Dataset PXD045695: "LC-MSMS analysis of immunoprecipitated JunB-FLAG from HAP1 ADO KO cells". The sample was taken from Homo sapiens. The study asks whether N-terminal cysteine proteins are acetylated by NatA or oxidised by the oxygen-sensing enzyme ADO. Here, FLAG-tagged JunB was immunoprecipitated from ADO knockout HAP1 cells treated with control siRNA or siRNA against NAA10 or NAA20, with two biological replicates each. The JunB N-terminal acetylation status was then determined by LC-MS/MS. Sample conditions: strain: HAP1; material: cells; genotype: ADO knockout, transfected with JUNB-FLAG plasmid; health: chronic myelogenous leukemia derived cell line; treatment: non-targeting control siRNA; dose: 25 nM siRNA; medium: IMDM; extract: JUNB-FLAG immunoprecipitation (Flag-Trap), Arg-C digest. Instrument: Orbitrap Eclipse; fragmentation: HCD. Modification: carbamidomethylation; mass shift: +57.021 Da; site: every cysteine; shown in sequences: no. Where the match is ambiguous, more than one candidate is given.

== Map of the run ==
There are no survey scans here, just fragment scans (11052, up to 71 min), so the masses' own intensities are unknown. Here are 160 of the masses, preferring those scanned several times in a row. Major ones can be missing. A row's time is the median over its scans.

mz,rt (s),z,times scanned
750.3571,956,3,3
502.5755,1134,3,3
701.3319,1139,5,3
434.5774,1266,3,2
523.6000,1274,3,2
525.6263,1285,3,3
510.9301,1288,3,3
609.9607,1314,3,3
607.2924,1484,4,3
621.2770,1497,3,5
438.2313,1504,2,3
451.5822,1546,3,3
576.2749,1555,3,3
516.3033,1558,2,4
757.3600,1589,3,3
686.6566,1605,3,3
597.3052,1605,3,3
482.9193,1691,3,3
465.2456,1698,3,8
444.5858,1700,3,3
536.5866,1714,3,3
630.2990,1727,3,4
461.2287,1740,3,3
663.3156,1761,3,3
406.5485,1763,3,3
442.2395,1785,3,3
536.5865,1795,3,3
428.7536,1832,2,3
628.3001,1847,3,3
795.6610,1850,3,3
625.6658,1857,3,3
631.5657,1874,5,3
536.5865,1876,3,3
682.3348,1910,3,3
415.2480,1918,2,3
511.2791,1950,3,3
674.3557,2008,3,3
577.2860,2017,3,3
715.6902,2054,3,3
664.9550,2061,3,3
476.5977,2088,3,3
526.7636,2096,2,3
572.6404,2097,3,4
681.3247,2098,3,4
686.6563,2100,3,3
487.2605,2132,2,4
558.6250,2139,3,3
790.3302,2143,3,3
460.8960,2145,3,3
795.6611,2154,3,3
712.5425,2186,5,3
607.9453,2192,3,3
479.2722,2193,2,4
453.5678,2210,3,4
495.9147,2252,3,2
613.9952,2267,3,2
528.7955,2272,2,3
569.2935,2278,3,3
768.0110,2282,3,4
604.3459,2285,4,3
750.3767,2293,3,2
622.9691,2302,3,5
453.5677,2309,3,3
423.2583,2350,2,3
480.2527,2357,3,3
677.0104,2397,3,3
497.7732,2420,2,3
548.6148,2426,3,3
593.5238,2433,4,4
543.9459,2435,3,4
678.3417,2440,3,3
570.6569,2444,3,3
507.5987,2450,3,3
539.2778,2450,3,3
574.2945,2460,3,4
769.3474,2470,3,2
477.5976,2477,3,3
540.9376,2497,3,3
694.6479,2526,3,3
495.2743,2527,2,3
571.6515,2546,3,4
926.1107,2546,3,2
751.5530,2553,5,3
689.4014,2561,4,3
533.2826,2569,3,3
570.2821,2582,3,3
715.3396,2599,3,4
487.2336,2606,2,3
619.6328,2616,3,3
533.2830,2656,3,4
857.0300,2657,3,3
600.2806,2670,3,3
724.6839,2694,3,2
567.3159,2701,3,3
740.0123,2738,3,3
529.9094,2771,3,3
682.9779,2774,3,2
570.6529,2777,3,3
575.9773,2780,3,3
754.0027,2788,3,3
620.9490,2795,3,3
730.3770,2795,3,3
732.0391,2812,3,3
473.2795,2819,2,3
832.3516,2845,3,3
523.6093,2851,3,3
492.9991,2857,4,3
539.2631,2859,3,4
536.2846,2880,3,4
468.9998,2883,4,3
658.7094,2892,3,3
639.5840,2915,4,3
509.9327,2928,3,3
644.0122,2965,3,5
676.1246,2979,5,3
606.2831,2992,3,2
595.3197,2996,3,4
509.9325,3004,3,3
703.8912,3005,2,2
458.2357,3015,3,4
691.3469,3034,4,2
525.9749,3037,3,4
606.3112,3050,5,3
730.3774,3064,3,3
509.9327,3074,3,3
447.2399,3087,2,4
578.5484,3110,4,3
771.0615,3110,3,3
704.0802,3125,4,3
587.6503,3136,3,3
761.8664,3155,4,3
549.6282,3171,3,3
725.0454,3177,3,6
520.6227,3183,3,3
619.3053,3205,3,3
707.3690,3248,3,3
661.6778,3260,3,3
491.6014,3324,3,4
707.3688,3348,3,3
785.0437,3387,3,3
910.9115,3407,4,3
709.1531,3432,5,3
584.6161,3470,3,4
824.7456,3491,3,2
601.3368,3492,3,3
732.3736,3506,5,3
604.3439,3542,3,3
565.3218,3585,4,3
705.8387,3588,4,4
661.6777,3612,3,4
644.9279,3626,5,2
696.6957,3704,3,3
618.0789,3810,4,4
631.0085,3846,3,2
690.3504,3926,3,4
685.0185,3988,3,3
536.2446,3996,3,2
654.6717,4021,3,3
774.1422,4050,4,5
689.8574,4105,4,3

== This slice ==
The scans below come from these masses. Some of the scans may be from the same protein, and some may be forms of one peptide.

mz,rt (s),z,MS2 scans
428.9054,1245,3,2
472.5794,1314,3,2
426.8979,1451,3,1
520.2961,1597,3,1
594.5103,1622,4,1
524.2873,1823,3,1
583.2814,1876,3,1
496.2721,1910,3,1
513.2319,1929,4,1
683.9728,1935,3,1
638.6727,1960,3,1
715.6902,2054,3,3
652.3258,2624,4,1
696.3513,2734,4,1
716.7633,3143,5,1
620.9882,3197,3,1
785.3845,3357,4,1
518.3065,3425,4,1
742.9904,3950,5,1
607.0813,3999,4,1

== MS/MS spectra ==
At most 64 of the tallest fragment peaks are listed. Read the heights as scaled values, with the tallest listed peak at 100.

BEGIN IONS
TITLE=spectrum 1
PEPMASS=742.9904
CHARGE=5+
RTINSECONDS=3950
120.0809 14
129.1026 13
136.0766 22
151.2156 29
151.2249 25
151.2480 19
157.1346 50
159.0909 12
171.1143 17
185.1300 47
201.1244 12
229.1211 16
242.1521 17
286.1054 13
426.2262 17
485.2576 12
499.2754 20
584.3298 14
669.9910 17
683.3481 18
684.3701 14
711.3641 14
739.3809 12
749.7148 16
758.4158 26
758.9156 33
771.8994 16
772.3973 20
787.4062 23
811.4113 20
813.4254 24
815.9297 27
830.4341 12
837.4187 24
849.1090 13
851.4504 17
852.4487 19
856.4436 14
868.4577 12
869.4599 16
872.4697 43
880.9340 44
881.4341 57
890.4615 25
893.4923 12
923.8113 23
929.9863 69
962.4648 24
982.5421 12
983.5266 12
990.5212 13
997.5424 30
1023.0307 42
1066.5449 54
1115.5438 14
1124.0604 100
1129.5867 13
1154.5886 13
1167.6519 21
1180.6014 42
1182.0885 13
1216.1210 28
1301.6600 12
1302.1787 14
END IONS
Best hit: LALEKANQELGLALDSWDLDFYTKRFQELQR
Probability correct: 90%
From: Phosphoribosylformylglycinamidine synthase (PFAS, O15067)
Fragment annotation: 758.42 y11^2, 815.93 y12^2, 872.47 y13^2, 929.99 y14^2, 1023.03 y15^2, 1066.54 y16^2, 711.36 y16^3, 1124.06 y17^2, 749.71 y17^3, 1180.60 y18^2, 787.41 y18^3, 1216.12 y19^2, 185.13 b2, 997.54 b9, 499.28 b9^2, 1167.65 b11, 584.33 b11^2, 1115.54 y17-17^2, 157.13 a2, 171.11 int. LG, 201.12 int. LD-28, 229.12 int. LD, 242.15 int. LQ, 120.08 imm. F, 136.08 imm. Y, 159.09 imm. W, 758.92 y11^2+i

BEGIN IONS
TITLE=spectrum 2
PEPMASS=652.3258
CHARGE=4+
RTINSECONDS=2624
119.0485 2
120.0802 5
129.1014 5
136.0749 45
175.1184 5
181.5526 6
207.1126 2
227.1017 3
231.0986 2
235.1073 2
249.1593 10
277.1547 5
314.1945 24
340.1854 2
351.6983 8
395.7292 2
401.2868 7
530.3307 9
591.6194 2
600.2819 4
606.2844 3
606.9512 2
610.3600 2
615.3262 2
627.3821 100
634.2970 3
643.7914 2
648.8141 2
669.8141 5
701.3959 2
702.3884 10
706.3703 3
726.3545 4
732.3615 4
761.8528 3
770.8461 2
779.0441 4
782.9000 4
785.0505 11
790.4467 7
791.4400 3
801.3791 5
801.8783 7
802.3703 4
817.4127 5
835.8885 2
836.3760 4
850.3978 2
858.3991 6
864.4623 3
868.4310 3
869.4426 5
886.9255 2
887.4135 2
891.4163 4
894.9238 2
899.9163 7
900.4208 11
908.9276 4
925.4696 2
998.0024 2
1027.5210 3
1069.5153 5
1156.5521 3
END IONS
Best hit: LYTEKAYKTEMQDNTYPEILR
Probability correct: 99%
From: ATP-dependent RNA helicase DHX15 (DHX15, O43143)
Fragment annotation: 175.12 y1, 401.29 y3, 530.33 y4, 627.38 y5, 314.19 y5^2, 790.45 y6, 395.73 y6^2, 277.15 b2, 706.37 b6, 869.44 b7, 801.38 b13^2, 858.40 b14^2, 908.93 b15^2, 606.28 b15^3, 610.36 y5-17, 1156.55 y19-18^2, 899.92 b15-18^2, 900.42 b15-17^2, 249.16 a2, 207.11 int. AY-28, 227.10 int. PE, 231.10 int. TE, 235.11 int. AY, 340.19 int. PEI, 136.07 imm. Y, 801.88 b13^2+i

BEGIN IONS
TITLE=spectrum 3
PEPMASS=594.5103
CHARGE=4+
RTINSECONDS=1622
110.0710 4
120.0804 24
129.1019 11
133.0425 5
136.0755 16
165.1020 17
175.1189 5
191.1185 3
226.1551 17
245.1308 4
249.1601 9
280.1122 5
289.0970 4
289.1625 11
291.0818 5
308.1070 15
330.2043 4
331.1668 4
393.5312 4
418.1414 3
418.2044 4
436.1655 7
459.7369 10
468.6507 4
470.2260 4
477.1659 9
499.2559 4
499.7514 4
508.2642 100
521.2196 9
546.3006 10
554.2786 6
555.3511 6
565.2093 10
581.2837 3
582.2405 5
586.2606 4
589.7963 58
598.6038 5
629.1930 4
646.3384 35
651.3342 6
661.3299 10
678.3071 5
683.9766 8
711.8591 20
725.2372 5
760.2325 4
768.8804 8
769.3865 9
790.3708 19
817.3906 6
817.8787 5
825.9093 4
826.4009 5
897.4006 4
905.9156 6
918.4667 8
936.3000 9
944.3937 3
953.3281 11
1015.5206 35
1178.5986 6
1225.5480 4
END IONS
Best hit: FCQECNNMLYPKEDKENR
Probability correct: 99%
From: DNA-directed RNA polymerase II subunit RPB9 (POLR2I, P36954)
Fragment annotation: 175.12 y1, 289.16 y2, 418.20 y3, 546.30 y4, 661.33 y5, 331.17 y5^2, 790.37 y6, 918.47 y7, 459.74 y7^2, 1015.52 y8, 508.26 y8^2, 589.80 y9^2, 393.53 y9^3, 646.34 y10^2, 711.86 y11^2, 768.88 y12^2, 825.91 y13^2, 905.92 y14^2, 308.11 b2, 436.17 b3, 565.21 b4, 725.24 b5, 953.33 b7, 499.26 y8-18^2, 499.75 y8-17^2, 581.28 y9-17^2, 817.39 y13-17^2, 897.40 y14-17^2, 936.30 b7-17, 280.11 a2, 226.16 int. PK, 245.13 int. ML, 289.10 int. CQ, 418.14 int. CQE, 470.23 int. PKED, 120.08 imm. F, 133.04 imm. C(cam), 136.08 imm. Y, 769.39 y12^2+i

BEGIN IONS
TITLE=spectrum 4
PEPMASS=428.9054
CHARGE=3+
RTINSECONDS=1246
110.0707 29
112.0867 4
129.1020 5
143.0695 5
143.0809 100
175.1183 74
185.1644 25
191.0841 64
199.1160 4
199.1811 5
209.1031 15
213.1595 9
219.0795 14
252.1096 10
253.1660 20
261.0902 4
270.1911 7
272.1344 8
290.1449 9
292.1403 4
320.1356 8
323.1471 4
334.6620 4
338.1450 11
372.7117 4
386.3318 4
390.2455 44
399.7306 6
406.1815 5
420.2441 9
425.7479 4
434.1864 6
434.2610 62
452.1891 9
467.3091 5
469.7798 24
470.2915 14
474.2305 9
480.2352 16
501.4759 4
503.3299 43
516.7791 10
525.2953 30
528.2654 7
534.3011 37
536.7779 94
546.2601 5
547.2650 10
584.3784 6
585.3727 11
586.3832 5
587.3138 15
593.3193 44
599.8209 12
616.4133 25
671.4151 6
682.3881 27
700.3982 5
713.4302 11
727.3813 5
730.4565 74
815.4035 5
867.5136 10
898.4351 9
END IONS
Best hit: VLLQERGAQDR
Probability correct: 99%
From: Hyaluronan mediated motility receptor (HMMR, O75330)
Fragment annotation: 175.12 y1, 290.14 y2, 546.26 y5, 480.24 y8^2, 536.78 y9^2, 593.32 y10^2, 213.16 b2, 272.13 y2-18, 528.27 y9-17^2, 185.16 a2, 112.09 imm. R-17

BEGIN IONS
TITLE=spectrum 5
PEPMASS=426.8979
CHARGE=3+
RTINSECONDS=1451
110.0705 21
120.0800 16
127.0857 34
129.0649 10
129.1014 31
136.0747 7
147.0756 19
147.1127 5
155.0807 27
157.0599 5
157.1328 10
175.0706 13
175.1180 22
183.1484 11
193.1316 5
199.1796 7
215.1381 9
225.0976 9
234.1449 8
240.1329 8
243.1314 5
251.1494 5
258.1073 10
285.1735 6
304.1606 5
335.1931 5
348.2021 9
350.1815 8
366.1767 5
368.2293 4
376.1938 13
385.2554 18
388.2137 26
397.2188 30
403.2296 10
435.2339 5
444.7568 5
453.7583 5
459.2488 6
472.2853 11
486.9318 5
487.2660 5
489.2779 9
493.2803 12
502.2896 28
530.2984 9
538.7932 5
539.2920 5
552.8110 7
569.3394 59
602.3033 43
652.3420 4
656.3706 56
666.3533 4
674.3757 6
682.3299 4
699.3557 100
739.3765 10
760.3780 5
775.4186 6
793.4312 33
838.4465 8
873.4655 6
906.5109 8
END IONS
Best hit: SSTPLHSPSPIR
Probability correct: 99%
From: BAG family molecular chaperone regulator 3 (BAG3, O95817)
Fragment annotation: 175.12 y1, 385.26 y3, 193.13 y3^2, 472.29 y4, 569.34 y5, 285.17 y5^2, 656.37 y6, 793.43 y7, 397.22 y7^2, 906.51 y8, 453.76 y8^2, 502.29 y9^2, 335.19 y9^3, 552.81 y10^2, 175.07 b2, 368.23 y3-17, 775.42 y7-18, 388.21 y7-18^2, 444.76 y8-18^2, 493.28 y9-18^2, 157.06 b2-18, 258.11 b3-18, 147.08 a2, 225.10 int. HS, 251.15 int. LH, 348.20 int. PLH, 435.23 int. PLHS, 110.07 imm. H

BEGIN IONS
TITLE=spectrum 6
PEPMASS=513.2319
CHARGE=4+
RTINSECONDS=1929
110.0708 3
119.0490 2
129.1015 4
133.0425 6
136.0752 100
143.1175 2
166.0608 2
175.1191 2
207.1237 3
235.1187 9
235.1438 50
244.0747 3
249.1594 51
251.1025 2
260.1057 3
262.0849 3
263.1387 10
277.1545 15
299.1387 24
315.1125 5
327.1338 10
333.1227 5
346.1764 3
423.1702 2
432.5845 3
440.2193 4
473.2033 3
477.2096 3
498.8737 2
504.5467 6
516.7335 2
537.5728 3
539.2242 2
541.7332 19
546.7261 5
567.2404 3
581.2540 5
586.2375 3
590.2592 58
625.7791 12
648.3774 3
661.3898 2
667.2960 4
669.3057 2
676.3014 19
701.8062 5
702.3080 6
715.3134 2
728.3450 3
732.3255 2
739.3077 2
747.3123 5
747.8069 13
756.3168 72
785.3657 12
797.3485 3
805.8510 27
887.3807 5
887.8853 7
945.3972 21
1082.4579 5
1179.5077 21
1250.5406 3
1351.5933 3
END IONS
Best hit: LYYVCTAPHCGHRWTE
Probability correct: 99%
From: DNA-directed RNA polymerase II subunit RPB9 (POLR2I, P36954)
Fragment annotation: 728.35 y5, 785.37 y6, 945.40 y7, 473.20 y7^2, 1082.46 y8, 541.73 y8^2, 1179.51 y9, 590.26 y9^2, 1250.54 y10, 625.78 y10^2, 1351.59 y11, 676.30 y11^2, 756.32 y12^2, 504.55 y12^3, 805.85 y13^2, 537.57 y13^3, 887.38 y14^2, 277.15 b2, 440.22 b3, 581.25 y9-18^2, 667.30 y11-18^2, 747.31 y12-18^2, 747.81 y12-17^2, 249.16 a2, 207.12 int. PH-28, 235.12 int. PH, 235.14 int. YV-28, 244.07 int. CT-18, 260.11 int. VC, 262.08 int. CT, 263.14 int. YV, 299.14 int. YY-28, 315.11 int. CTA-18, 327.13 int. YY, 333.12 int. CTA, 423.17 int. YVC, 110.07 imm. H, 133.04 imm. C(cam), 136.08 imm. Y, 887.89 y14^2+i

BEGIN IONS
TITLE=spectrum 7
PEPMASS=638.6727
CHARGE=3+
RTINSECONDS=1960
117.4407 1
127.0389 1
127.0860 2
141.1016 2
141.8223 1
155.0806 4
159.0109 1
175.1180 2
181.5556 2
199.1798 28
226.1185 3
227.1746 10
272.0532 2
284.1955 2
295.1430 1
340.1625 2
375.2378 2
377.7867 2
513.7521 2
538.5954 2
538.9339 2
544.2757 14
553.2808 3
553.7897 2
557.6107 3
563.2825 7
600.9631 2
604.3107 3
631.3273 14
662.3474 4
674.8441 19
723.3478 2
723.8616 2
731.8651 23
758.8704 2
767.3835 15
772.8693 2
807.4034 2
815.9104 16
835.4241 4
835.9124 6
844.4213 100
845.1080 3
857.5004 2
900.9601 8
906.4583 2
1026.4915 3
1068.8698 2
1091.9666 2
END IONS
Best hit: LLGPANSGVARTDASESIR
Probability correct: 99%
From: Nucleoside diphosphate kinase homolog 7 (NME7, Q9Y5B8)
Fragment annotation: 175.12 y1, 375.24 y3, 662.35 y6, 553.28 y10^2, 631.33 y12^2, 674.84 y13^2, 731.87 y14^2, 767.38 y15^2, 815.91 y16^2, 844.42 y17^2, 563.28 y17^3, 900.96 y18^2, 227.17 b2, 284.20 b3, 544.28 y10-18^2, 723.35 y14-17^2, 758.87 y15-17^2, 807.40 y16-17^2, 835.42 y17-18^2, 835.91 y17-17^2, 199.18 a2, 127.09 int. GP-28, 155.08 int. GP, 226.12 int. GPA, 340.16 int. GPAN

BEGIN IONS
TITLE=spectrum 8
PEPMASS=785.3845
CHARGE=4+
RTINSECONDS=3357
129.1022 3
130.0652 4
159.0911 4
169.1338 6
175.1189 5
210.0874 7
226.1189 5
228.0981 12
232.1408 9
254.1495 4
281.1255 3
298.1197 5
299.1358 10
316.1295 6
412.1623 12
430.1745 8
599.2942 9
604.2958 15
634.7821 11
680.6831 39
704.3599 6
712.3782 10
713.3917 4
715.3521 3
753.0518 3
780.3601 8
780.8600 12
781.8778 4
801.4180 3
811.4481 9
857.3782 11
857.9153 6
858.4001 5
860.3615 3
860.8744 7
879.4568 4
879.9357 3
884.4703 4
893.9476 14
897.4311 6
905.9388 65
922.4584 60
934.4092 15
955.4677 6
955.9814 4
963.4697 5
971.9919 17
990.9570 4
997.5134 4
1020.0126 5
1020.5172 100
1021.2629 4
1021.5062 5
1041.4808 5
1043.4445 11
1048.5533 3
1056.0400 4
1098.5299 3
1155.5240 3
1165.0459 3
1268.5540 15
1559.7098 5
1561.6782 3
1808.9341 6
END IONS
Best hit: HQSFVLVGETGSGKTTQIPQWCVEYMR
Probability correct: 90%
From: ATP-dependent RNA helicase DHX15 (DHX15, O43143)
Fragment annotation: 175.12 y1, 1043.44 y7, 1268.55 y9, 634.78 y9^2, 599.29 b5, 712.38 b6, 811.45 b7, 997.51 b9, 879.46 b17^2, 1048.55 b20^2, 1155.52 y20-18^2, 159.09 imm. W

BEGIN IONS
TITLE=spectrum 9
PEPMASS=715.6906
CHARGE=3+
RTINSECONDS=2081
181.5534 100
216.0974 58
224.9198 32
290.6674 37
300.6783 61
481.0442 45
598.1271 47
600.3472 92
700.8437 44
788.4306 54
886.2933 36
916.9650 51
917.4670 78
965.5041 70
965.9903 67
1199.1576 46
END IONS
Best hit: TNPPGGKGSGIFDESTPVQTR
Probability correct: 90%
From: Jupiter microtubule associated homolog 2 (JPT2, Q9H910)
Fragment annotation: 600.35 y5, 300.68 y5^2, 788.43 y7, 917.47 y8, 916.97 y18^2, 965.50 y19^2, 216.10 b2

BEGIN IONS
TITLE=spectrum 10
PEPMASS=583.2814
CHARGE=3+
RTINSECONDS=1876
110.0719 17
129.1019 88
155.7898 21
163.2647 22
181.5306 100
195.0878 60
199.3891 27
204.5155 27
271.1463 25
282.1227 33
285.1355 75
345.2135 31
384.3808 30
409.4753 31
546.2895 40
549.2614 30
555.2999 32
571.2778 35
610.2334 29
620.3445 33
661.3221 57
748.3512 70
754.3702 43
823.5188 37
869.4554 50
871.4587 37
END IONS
Best hit: VARELGENMSDEELR
Probability correct: 90%
From: Centrin-3 (CETN3, O15182)
Fragment annotation: 546.29 y4, 661.32 y5, 748.35 y6, 869.46 b8

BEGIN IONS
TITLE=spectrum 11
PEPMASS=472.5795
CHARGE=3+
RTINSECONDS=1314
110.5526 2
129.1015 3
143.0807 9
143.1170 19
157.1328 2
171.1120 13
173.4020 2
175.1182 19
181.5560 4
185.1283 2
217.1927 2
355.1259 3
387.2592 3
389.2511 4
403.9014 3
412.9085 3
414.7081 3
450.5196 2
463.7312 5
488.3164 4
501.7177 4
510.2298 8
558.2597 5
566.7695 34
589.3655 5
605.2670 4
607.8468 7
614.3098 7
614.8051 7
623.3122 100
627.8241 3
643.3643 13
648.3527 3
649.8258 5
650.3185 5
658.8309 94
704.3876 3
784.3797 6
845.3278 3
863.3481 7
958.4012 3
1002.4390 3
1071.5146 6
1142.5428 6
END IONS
Best hit: VAILREEGSNGDR
Probability correct: 99%
From: Phosphoribosylformylglycinamidine synthase (PFAS, O15067)
Fragment annotation: 175.12 y1, 605.27 y6, 863.35 y8, 510.23 y9^2, 566.77 y10^2, 623.31 y11^2, 658.83 y12^2, 171.11 b2, 845.33 y8-18, 501.72 y9-17^2, 558.26 y10-17^2, 614.31 y11-18^2, 614.81 y11-17^2, 649.83 y12-18^2, 650.32 y12-17^2, 143.12 a2, 157.13 int. AI-28, 185.13 int. AI

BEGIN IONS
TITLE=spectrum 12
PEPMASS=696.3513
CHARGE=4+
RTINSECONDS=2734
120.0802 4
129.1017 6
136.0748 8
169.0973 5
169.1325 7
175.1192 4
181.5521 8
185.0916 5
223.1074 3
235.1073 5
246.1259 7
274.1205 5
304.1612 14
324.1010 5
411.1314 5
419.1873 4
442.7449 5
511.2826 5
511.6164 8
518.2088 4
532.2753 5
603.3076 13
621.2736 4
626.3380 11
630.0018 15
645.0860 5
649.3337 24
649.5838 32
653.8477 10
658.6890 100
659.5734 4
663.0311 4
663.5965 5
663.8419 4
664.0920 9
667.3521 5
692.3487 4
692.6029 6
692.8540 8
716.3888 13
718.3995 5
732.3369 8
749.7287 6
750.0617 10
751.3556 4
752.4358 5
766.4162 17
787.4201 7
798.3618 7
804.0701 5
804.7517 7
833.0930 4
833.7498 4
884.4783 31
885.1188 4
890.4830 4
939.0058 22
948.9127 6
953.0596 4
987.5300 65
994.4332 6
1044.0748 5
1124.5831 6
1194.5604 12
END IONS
Best hit: MGPSYCLPPTFPKASVPREPGGPSPR
Probability correct: 90%
From: Phosphoribosylformylglycinamidine synthase (PFAS, O15067)
Fragment annotation: 175.12 y1, 667.35 y7, 653.85 y13^2, 766.42 y15^2, 511.28 y15^3, 890.48 y17^2, 939.01 y18^2, 626.34 y18^3, 987.53 y19^2, 658.69 y19^3, 1044.07 y20^2, 749.73 y21^3, 833.09 y23^3, 649.33 y24^4, 518.21 b5-18, 185.09 int. PS, 246.13 int. CL-28, 274.12 int. CL, 324.10 int. YC, 411.13 int. SYC, 621.27 int. PSYCL, 120.08 imm. F, 136.07 imm. Y, 511.62 y15^3+i, 649.58 y24^4+i, 750.06 y21^3+i

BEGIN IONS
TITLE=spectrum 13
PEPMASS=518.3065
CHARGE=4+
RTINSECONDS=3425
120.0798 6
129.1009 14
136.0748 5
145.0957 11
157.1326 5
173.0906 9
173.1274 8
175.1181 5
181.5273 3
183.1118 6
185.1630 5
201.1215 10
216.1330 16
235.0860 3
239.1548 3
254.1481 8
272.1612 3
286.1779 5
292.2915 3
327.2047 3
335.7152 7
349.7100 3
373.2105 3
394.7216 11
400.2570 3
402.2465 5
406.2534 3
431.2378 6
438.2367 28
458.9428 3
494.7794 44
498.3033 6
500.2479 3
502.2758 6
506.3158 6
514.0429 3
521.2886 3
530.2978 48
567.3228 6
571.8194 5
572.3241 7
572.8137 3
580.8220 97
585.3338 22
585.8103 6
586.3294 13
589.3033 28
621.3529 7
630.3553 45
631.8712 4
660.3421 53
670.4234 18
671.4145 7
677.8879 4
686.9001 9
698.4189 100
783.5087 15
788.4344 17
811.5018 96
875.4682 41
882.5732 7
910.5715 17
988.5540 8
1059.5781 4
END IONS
Best hit: IRVESLLVTAISKASAQQR
Probability correct: 99%
From: ATP-dependent RNA helicase DHX15 (DHX15, O43143)
Fragment annotation: 175.12 y1, 431.24 y3, 502.28 y4, 589.30 y5, 660.34 y6, 788.43 y7, 394.72 y7^2, 875.47 y8, 438.24 y8^2, 988.55 y9, 494.78 y9^2, 530.30 y10^2, 580.82 y11^2, 630.36 y12^2, 686.90 y13^2, 498.30 b4, 585.33 b5, 698.42 b6, 349.71 b6^2, 811.50 b7, 406.25 b7^2, 910.57 b8, 506.32 b9^2, 521.29 y10-18^2, 571.82 y11-18^2, 621.35 y12-18^2, 677.89 y13-18^2, 567.32 b5-18, 670.42 a6, 783.51 a7, 882.57 a8, 514.04 prec-17^4, 145.10 int. TA-28, 173.09 int. TA, 173.13 int. SL-28, 183.11 int. SL-18, 201.12 int. SL, 216.13 int. SK, 254.15 int. VTA-18, 272.16 int. VTA, 286.18 int. TAI, 373.21 int. TAIS, 400.26 int. AISK, 572.32 y11-18^2+i

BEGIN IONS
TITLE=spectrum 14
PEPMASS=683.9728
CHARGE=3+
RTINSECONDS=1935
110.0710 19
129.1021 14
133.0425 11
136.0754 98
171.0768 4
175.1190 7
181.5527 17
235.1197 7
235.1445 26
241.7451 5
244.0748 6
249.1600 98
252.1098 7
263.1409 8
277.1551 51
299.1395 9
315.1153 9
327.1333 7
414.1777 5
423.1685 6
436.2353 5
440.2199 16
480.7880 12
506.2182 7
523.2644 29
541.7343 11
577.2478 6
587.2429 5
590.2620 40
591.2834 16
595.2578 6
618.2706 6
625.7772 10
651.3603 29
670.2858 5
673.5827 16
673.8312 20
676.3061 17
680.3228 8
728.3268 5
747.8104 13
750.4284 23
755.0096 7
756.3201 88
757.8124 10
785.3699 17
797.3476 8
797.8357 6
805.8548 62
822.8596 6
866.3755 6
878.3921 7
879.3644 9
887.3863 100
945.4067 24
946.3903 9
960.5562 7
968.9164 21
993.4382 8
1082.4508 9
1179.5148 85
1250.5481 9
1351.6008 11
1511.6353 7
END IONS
Same neutral mass as scan 6, in a different charge state and at about the same time. The peaks in common include that scan's y9^2, y10, y10^2, y11, y11^2, y12^2, y13^2 and y14^2.
Best hit: LYYVCTAPHCGHRWTE
Probability correct: 99%
From: DNA-directed RNA polymerase II subunit RPB9 (POLR2I, P36954)
Fragment annotation: 591.28 y4, 785.37 y6, 945.41 y7, 1082.45 y8, 541.73 y8^2, 1179.51 y9, 590.26 y9^2, 1250.55 y10, 625.78 y10^2, 1351.60 y11, 676.31 y11^2, 1511.64 y12, 756.32 y12^2, 805.85 y13^2, 887.39 y14^2, 968.92 y15^2, 277.16 b2, 440.22 b3, 747.81 y12-17^2, 797.35 y13-17^2, 249.16 a2, 235.12 int. PH, 235.14 int. YV-28, 263.14 int. YV, 299.14 int. YY-28, 327.13 int. YY, 423.17 int. YVC, 110.07 imm. H, 133.04 imm. C(cam), 136.08 imm. Y

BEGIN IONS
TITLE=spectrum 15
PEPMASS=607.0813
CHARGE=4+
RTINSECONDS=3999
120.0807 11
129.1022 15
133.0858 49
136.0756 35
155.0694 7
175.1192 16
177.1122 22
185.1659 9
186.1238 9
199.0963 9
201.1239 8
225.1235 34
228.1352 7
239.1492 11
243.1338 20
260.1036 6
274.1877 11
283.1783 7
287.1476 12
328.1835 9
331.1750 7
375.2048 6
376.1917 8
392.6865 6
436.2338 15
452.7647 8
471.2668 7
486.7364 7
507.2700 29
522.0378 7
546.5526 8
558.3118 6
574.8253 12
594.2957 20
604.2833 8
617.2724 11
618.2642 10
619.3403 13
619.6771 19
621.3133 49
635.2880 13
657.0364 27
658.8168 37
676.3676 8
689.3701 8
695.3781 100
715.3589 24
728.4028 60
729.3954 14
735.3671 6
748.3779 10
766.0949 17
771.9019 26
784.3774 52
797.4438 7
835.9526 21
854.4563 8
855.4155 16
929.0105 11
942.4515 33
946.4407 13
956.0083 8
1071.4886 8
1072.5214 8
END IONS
Best hit: [Acetyl]-SLVDLGKKLLEAARAGQDDEVR
Probability correct: 95%
From: GA-binding protein subunit beta-1 (GABPB1, Q06547)
Fragment annotation: 175.12 y1, 274.19 y2, 594.30 y11^2, 658.82 y12^2, 715.36 y13^2, 771.90 y14^2, 835.95 y15^2, 619.34 y17^3, 657.04 y18^3, 695.38 y19^3, 728.40 y20^3, 546.55 y20^4, 766.09 y21^3, 574.83 y21^4, 243.13 b2, 225.12 b2-18, 619.68 y17^3+i
Apparently also in the isolation window: QMLFDLESAYNAFNR/3 at m/z 606.95, with 436.23 y3, 507.27 y4, 621.31 y5, 635.29 b5, 748.38 b6, 784.38 y6, 855.42 y7, 942.45 y8, 1071.49 y9

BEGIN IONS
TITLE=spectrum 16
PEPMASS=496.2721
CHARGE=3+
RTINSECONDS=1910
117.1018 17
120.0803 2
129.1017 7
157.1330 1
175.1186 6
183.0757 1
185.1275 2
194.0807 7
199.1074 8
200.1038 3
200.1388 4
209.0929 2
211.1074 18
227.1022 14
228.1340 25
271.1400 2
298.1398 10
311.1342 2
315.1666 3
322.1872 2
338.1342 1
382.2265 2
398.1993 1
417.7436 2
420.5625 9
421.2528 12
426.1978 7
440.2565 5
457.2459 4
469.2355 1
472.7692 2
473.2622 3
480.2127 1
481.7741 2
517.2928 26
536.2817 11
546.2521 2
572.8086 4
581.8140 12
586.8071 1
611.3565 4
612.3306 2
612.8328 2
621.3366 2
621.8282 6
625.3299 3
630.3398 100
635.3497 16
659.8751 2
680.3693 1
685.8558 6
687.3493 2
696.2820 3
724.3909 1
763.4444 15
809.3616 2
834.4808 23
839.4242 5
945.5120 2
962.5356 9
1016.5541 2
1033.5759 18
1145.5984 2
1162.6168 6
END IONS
Best hit: VQPEAQAKVDVFR
Probability correct: 99%
From: Proteasome activator complex subunit 1 (PSME1, Q06323)
Fragment annotation: 175.12 y1, 322.19 y2, 421.25 y3, 536.28 y4, 635.35 y5, 763.44 y6, 382.23 y6^2, 834.48 y7, 417.74 y7^2, 962.54 y8, 481.77 y8^2, 1033.58 y9, 517.29 y9^2, 1162.62 y10, 581.81 y10^2, 630.34 y11^2, 420.56 y11^3, 228.13 b2, 945.51 y8-17, 472.77 y8-18^2, 473.26 y8-17^2, 1016.55 y9-17, 1145.60 y10-17, 572.81 y10-18^2, 621.34 y11-18^2, 621.83 y11-17^2, 685.86 y12-17^2, 211.11 b2-17, 200.14 a2, 199.11 int. PE-28, 200.10 int. AQ, 209.09 int. PE-18, 227.10 int. PE, 271.14 int. AQA, 298.14 int. PEA, 426.20 int. QPEA, 625.33 int. PEAQAK, 120.08 imm. F

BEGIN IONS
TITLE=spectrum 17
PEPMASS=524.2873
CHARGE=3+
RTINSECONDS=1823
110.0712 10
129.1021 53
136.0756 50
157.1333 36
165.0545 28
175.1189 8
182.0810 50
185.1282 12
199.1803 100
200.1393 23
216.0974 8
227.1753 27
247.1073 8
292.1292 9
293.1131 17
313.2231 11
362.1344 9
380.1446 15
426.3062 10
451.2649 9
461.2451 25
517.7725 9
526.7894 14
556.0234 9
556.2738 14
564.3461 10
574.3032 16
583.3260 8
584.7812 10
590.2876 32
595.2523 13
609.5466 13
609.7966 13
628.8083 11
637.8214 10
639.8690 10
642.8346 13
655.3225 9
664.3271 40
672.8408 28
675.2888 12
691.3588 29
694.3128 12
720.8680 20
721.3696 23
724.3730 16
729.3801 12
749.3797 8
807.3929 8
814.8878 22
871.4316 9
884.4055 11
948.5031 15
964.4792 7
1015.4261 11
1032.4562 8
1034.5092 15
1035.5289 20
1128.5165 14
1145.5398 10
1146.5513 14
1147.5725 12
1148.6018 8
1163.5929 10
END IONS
Best hit: IIAKLQSKEYSQY
Probability correct: 90%
From: ATP-dependent RNA helicase DHX15 (DHX15, O43143)
Fragment annotation: 182.08 y1, 1032.46 y8, 1145.54 y9, 672.84 y11^2, 729.38 y12^2, 227.18 b2, 426.31 b4, 292.13 y2-18, 293.11 y2-17, 380.14 y3-17, 1015.43 y8-17, 1128.52 y9-17, 628.81 y10-17^2, 664.33 y11-17^2, 720.87 y12-17^2, 199.18 a2, 313.22 int. IAK, 136.08 imm. Y, 721.37 y12-17^2+i, 1146.55 y9+i
Apparently also in the isolation window: HGKYMACCLLYR/3 at m/z 524.58, with 175.12 y1, 451.26 y3, 564.35 y4, 724.37 y5, 884.41 y6

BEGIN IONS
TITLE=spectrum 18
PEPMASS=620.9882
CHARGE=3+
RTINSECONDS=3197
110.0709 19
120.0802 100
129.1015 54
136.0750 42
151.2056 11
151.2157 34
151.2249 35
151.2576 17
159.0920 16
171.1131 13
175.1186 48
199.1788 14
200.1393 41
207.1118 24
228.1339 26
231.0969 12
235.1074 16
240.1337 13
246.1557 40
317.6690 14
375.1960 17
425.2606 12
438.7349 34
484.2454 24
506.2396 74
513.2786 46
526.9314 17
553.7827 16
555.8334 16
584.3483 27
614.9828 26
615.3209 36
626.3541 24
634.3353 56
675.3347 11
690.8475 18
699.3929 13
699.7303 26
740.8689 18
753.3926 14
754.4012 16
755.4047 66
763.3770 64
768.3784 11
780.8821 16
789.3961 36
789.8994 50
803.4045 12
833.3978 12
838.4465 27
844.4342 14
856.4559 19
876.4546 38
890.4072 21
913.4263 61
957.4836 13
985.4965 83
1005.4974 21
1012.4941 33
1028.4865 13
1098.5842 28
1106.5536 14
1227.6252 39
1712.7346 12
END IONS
Best hit: RIQDLETELEKMEAR
Probability correct: 99%
From: Hyaluronan mediated motility receptor (HMMR, O75330)
Fragment annotation: 175.12 y1, 246.16 y2, 375.20 y3, 506.24 y4, 634.34 y5, 317.67 y5^2, 763.38 y6, 876.45 y7, 438.73 y7^2, 1005.50 y8, 1106.55 y9, 553.78 y9^2, 513.28 b4, 626.35 b5, 755.40 b6, 856.46 b7, 985.50 b8, 1098.58 b9, 1227.63 b10, 838.45 b7-18, 484.25 b8-18^2, 614.98 prec-18^3, 615.32 prec-17^3, 231.10 int. ET

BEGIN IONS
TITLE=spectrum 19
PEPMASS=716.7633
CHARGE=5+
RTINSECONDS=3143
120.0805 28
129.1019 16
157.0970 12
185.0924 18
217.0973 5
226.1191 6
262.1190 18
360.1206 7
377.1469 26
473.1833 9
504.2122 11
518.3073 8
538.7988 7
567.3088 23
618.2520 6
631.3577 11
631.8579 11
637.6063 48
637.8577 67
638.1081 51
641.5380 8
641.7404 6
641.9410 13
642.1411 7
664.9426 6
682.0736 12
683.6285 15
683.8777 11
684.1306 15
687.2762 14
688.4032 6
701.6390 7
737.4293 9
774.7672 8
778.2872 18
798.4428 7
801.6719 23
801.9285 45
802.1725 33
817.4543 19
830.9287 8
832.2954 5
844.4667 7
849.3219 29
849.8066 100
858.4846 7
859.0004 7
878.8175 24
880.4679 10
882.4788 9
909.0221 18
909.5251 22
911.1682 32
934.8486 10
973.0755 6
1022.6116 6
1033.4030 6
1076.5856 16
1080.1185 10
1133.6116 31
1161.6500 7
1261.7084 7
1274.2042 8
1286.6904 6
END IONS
Best hit: FNDPSGCAPSPGAYDVKTLEVLKGPVSFQKSQR
Probability correct: 99%
From: Hyaluronan mediated motility receptor (HMMR, O75330)
Fragment annotation: 518.31 y4, 880.47 y7, 1076.59 y9, 538.80 y9^2, 1133.61 y10, 567.31 y10^2, 1261.71 y11, 631.36 y11^2, 737.43 y13^2, 909.02 y16^2, 973.08 y17^2, 1022.61 y18^2, 682.07 y18^3, 1080.12 y19^2, 1161.65 y20^2, 774.77 y20^3, 798.44 y21^3, 817.45 y22^3, 1274.20 y23^2, 849.81 y23^3, 878.82 y24^3, 911.17 y25^3, 934.85 y26^3, 641.54 y30^5, 262.12 b2, 377.15 b3, 618.25 b6, 778.29 b7, 849.32 b8, 1033.40 b10, 360.12 b3-17, 832.30 b8-17, 157.10 int. PS-28, 185.09 int. PS, 226.12 int. PGA, 473.18 int. PSGCA, 504.21 int. PGAYD, 120.08 imm. F, 631.86 y11^2+i, 641.74 y30^5+i, 641.94 y30^5+2i, 642.14 y30^5+3i, 909.53 y16^2+i

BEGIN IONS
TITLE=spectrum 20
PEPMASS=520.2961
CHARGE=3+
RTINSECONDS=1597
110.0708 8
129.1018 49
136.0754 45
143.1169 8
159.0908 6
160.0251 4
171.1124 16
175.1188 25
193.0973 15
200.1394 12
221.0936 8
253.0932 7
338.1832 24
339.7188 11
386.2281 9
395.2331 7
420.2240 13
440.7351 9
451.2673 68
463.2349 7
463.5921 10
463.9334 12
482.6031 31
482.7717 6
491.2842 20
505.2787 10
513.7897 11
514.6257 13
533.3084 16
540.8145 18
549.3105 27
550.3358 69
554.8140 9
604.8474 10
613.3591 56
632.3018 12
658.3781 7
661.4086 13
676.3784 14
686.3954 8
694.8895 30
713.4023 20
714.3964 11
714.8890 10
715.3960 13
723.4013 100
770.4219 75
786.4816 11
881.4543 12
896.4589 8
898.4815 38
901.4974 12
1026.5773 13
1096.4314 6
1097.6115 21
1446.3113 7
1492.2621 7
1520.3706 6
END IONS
Best hit: LGYKAKQGYVIYR
Probability correct: 99%
From: Large ribosomal subunit protein eL15 (RPL15, P61313)
Fragment annotation: 175.12 y1, 338.18 y2, 451.27 y3, 550.34 y4, 713.40 y5, 770.42 y6, 898.48 y7, 1026.58 y8, 513.79 y8^2, 1097.61 y9, 549.31 y9^2, 613.36 y10^2, 694.89 y11^2, 463.59 y11^3, 723.40 y12^2, 482.60 y12^3, 171.11 b2, 533.31 b5, 661.41 b6, 395.23 b7^2, 505.28 b9^2, 554.81 b10^2, 881.45 y7-17, 604.85 y10-17^2, 714.89 y12-17^2, 386.23 b7-18^2, 143.12 a2, 514.63 prec-17^3, 193.10 int. GY-28, 200.14 int. KA, 221.09 int. GY, 420.22 int. GYKA, 136.08 imm. Y, 715.40 y12-17^2+i

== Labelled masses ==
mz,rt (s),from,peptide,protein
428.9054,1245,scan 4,VLLQERGAQDR,HMMR
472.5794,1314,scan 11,VAILREEGSNGDR,PFAS
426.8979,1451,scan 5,SSTPLHSPSPIR,BAG3
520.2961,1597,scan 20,LGYKAKQGYVIYR,RPL15
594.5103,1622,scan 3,FCQECNNMLYPKEDKENR,POLR2I
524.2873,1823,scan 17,IIAKLQSKEYSQY,DHX15
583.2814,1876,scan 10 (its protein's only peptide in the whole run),VARELGENMSDEELR,CETN3 (rests on one peptide)
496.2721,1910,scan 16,VQPEAQAKVDVFR,PSME1
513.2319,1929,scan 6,LYYVCTAPHCGHRWTE,POLR2I
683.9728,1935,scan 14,LYYVCTAPHCGHRWTE,POLR2I
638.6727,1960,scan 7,LLGPANSGVARTDASESIR,NME7
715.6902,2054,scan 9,TNPPGGKGSGIFDESTPVQTR,JPT2
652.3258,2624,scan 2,LYTEKAYKTEMQDNTYPEILR,DHX15
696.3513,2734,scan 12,MGPSYCLPPTFPKASVPREPGGPSPR,PFAS
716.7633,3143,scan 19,FNDPSGCAPSPGAYDVKTLEVLKGPVSFQKSQR,HMMR
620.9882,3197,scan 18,RIQDLETELEKMEAR,HMMR
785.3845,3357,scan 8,HQSFVLVGETGSGKTTQIPQWCVEYMR,DHX15
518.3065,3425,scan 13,IRVESLLVTAISKASAQQR,DHX15
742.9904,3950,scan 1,LALEKANQELGLALDSWDLDFYTKRFQELQR,PFAS
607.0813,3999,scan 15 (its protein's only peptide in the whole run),[Acetyl]-SLVDLGKKLLEAARAGQDDEVR,GABPB1 (rests on one peptide)

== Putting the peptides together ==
- Scans 1, 11 and 12: 3 peptides of Phosphoribosylformylglycinamidine synthase (PFAS, O15067). These scans cover residues 182-212 and 1039-1077 of its 1338 residues.
- Scans 2, 8, 13 and 17: 4 peptides of ATP-dependent RNA helicase DHX15 (DHX15, O43143). These scans cover residues 153-179, 451-469, 484-504 and 783-795 of its 795 residues.
- Scans 3, 6 and 14: 2 peptides of DNA-directed RNA polymerase II subunit RPB9 (POLR2I, P36954). These scans cover residues 16-33 and 110-125 of its 125 residues.
- Scans 4, 18 and 19: 3 peptides of Hyaluronan mediated motility receptor (HMMR, O75330). These scans cover residues 11-43 and 93-118 of its 724 residues.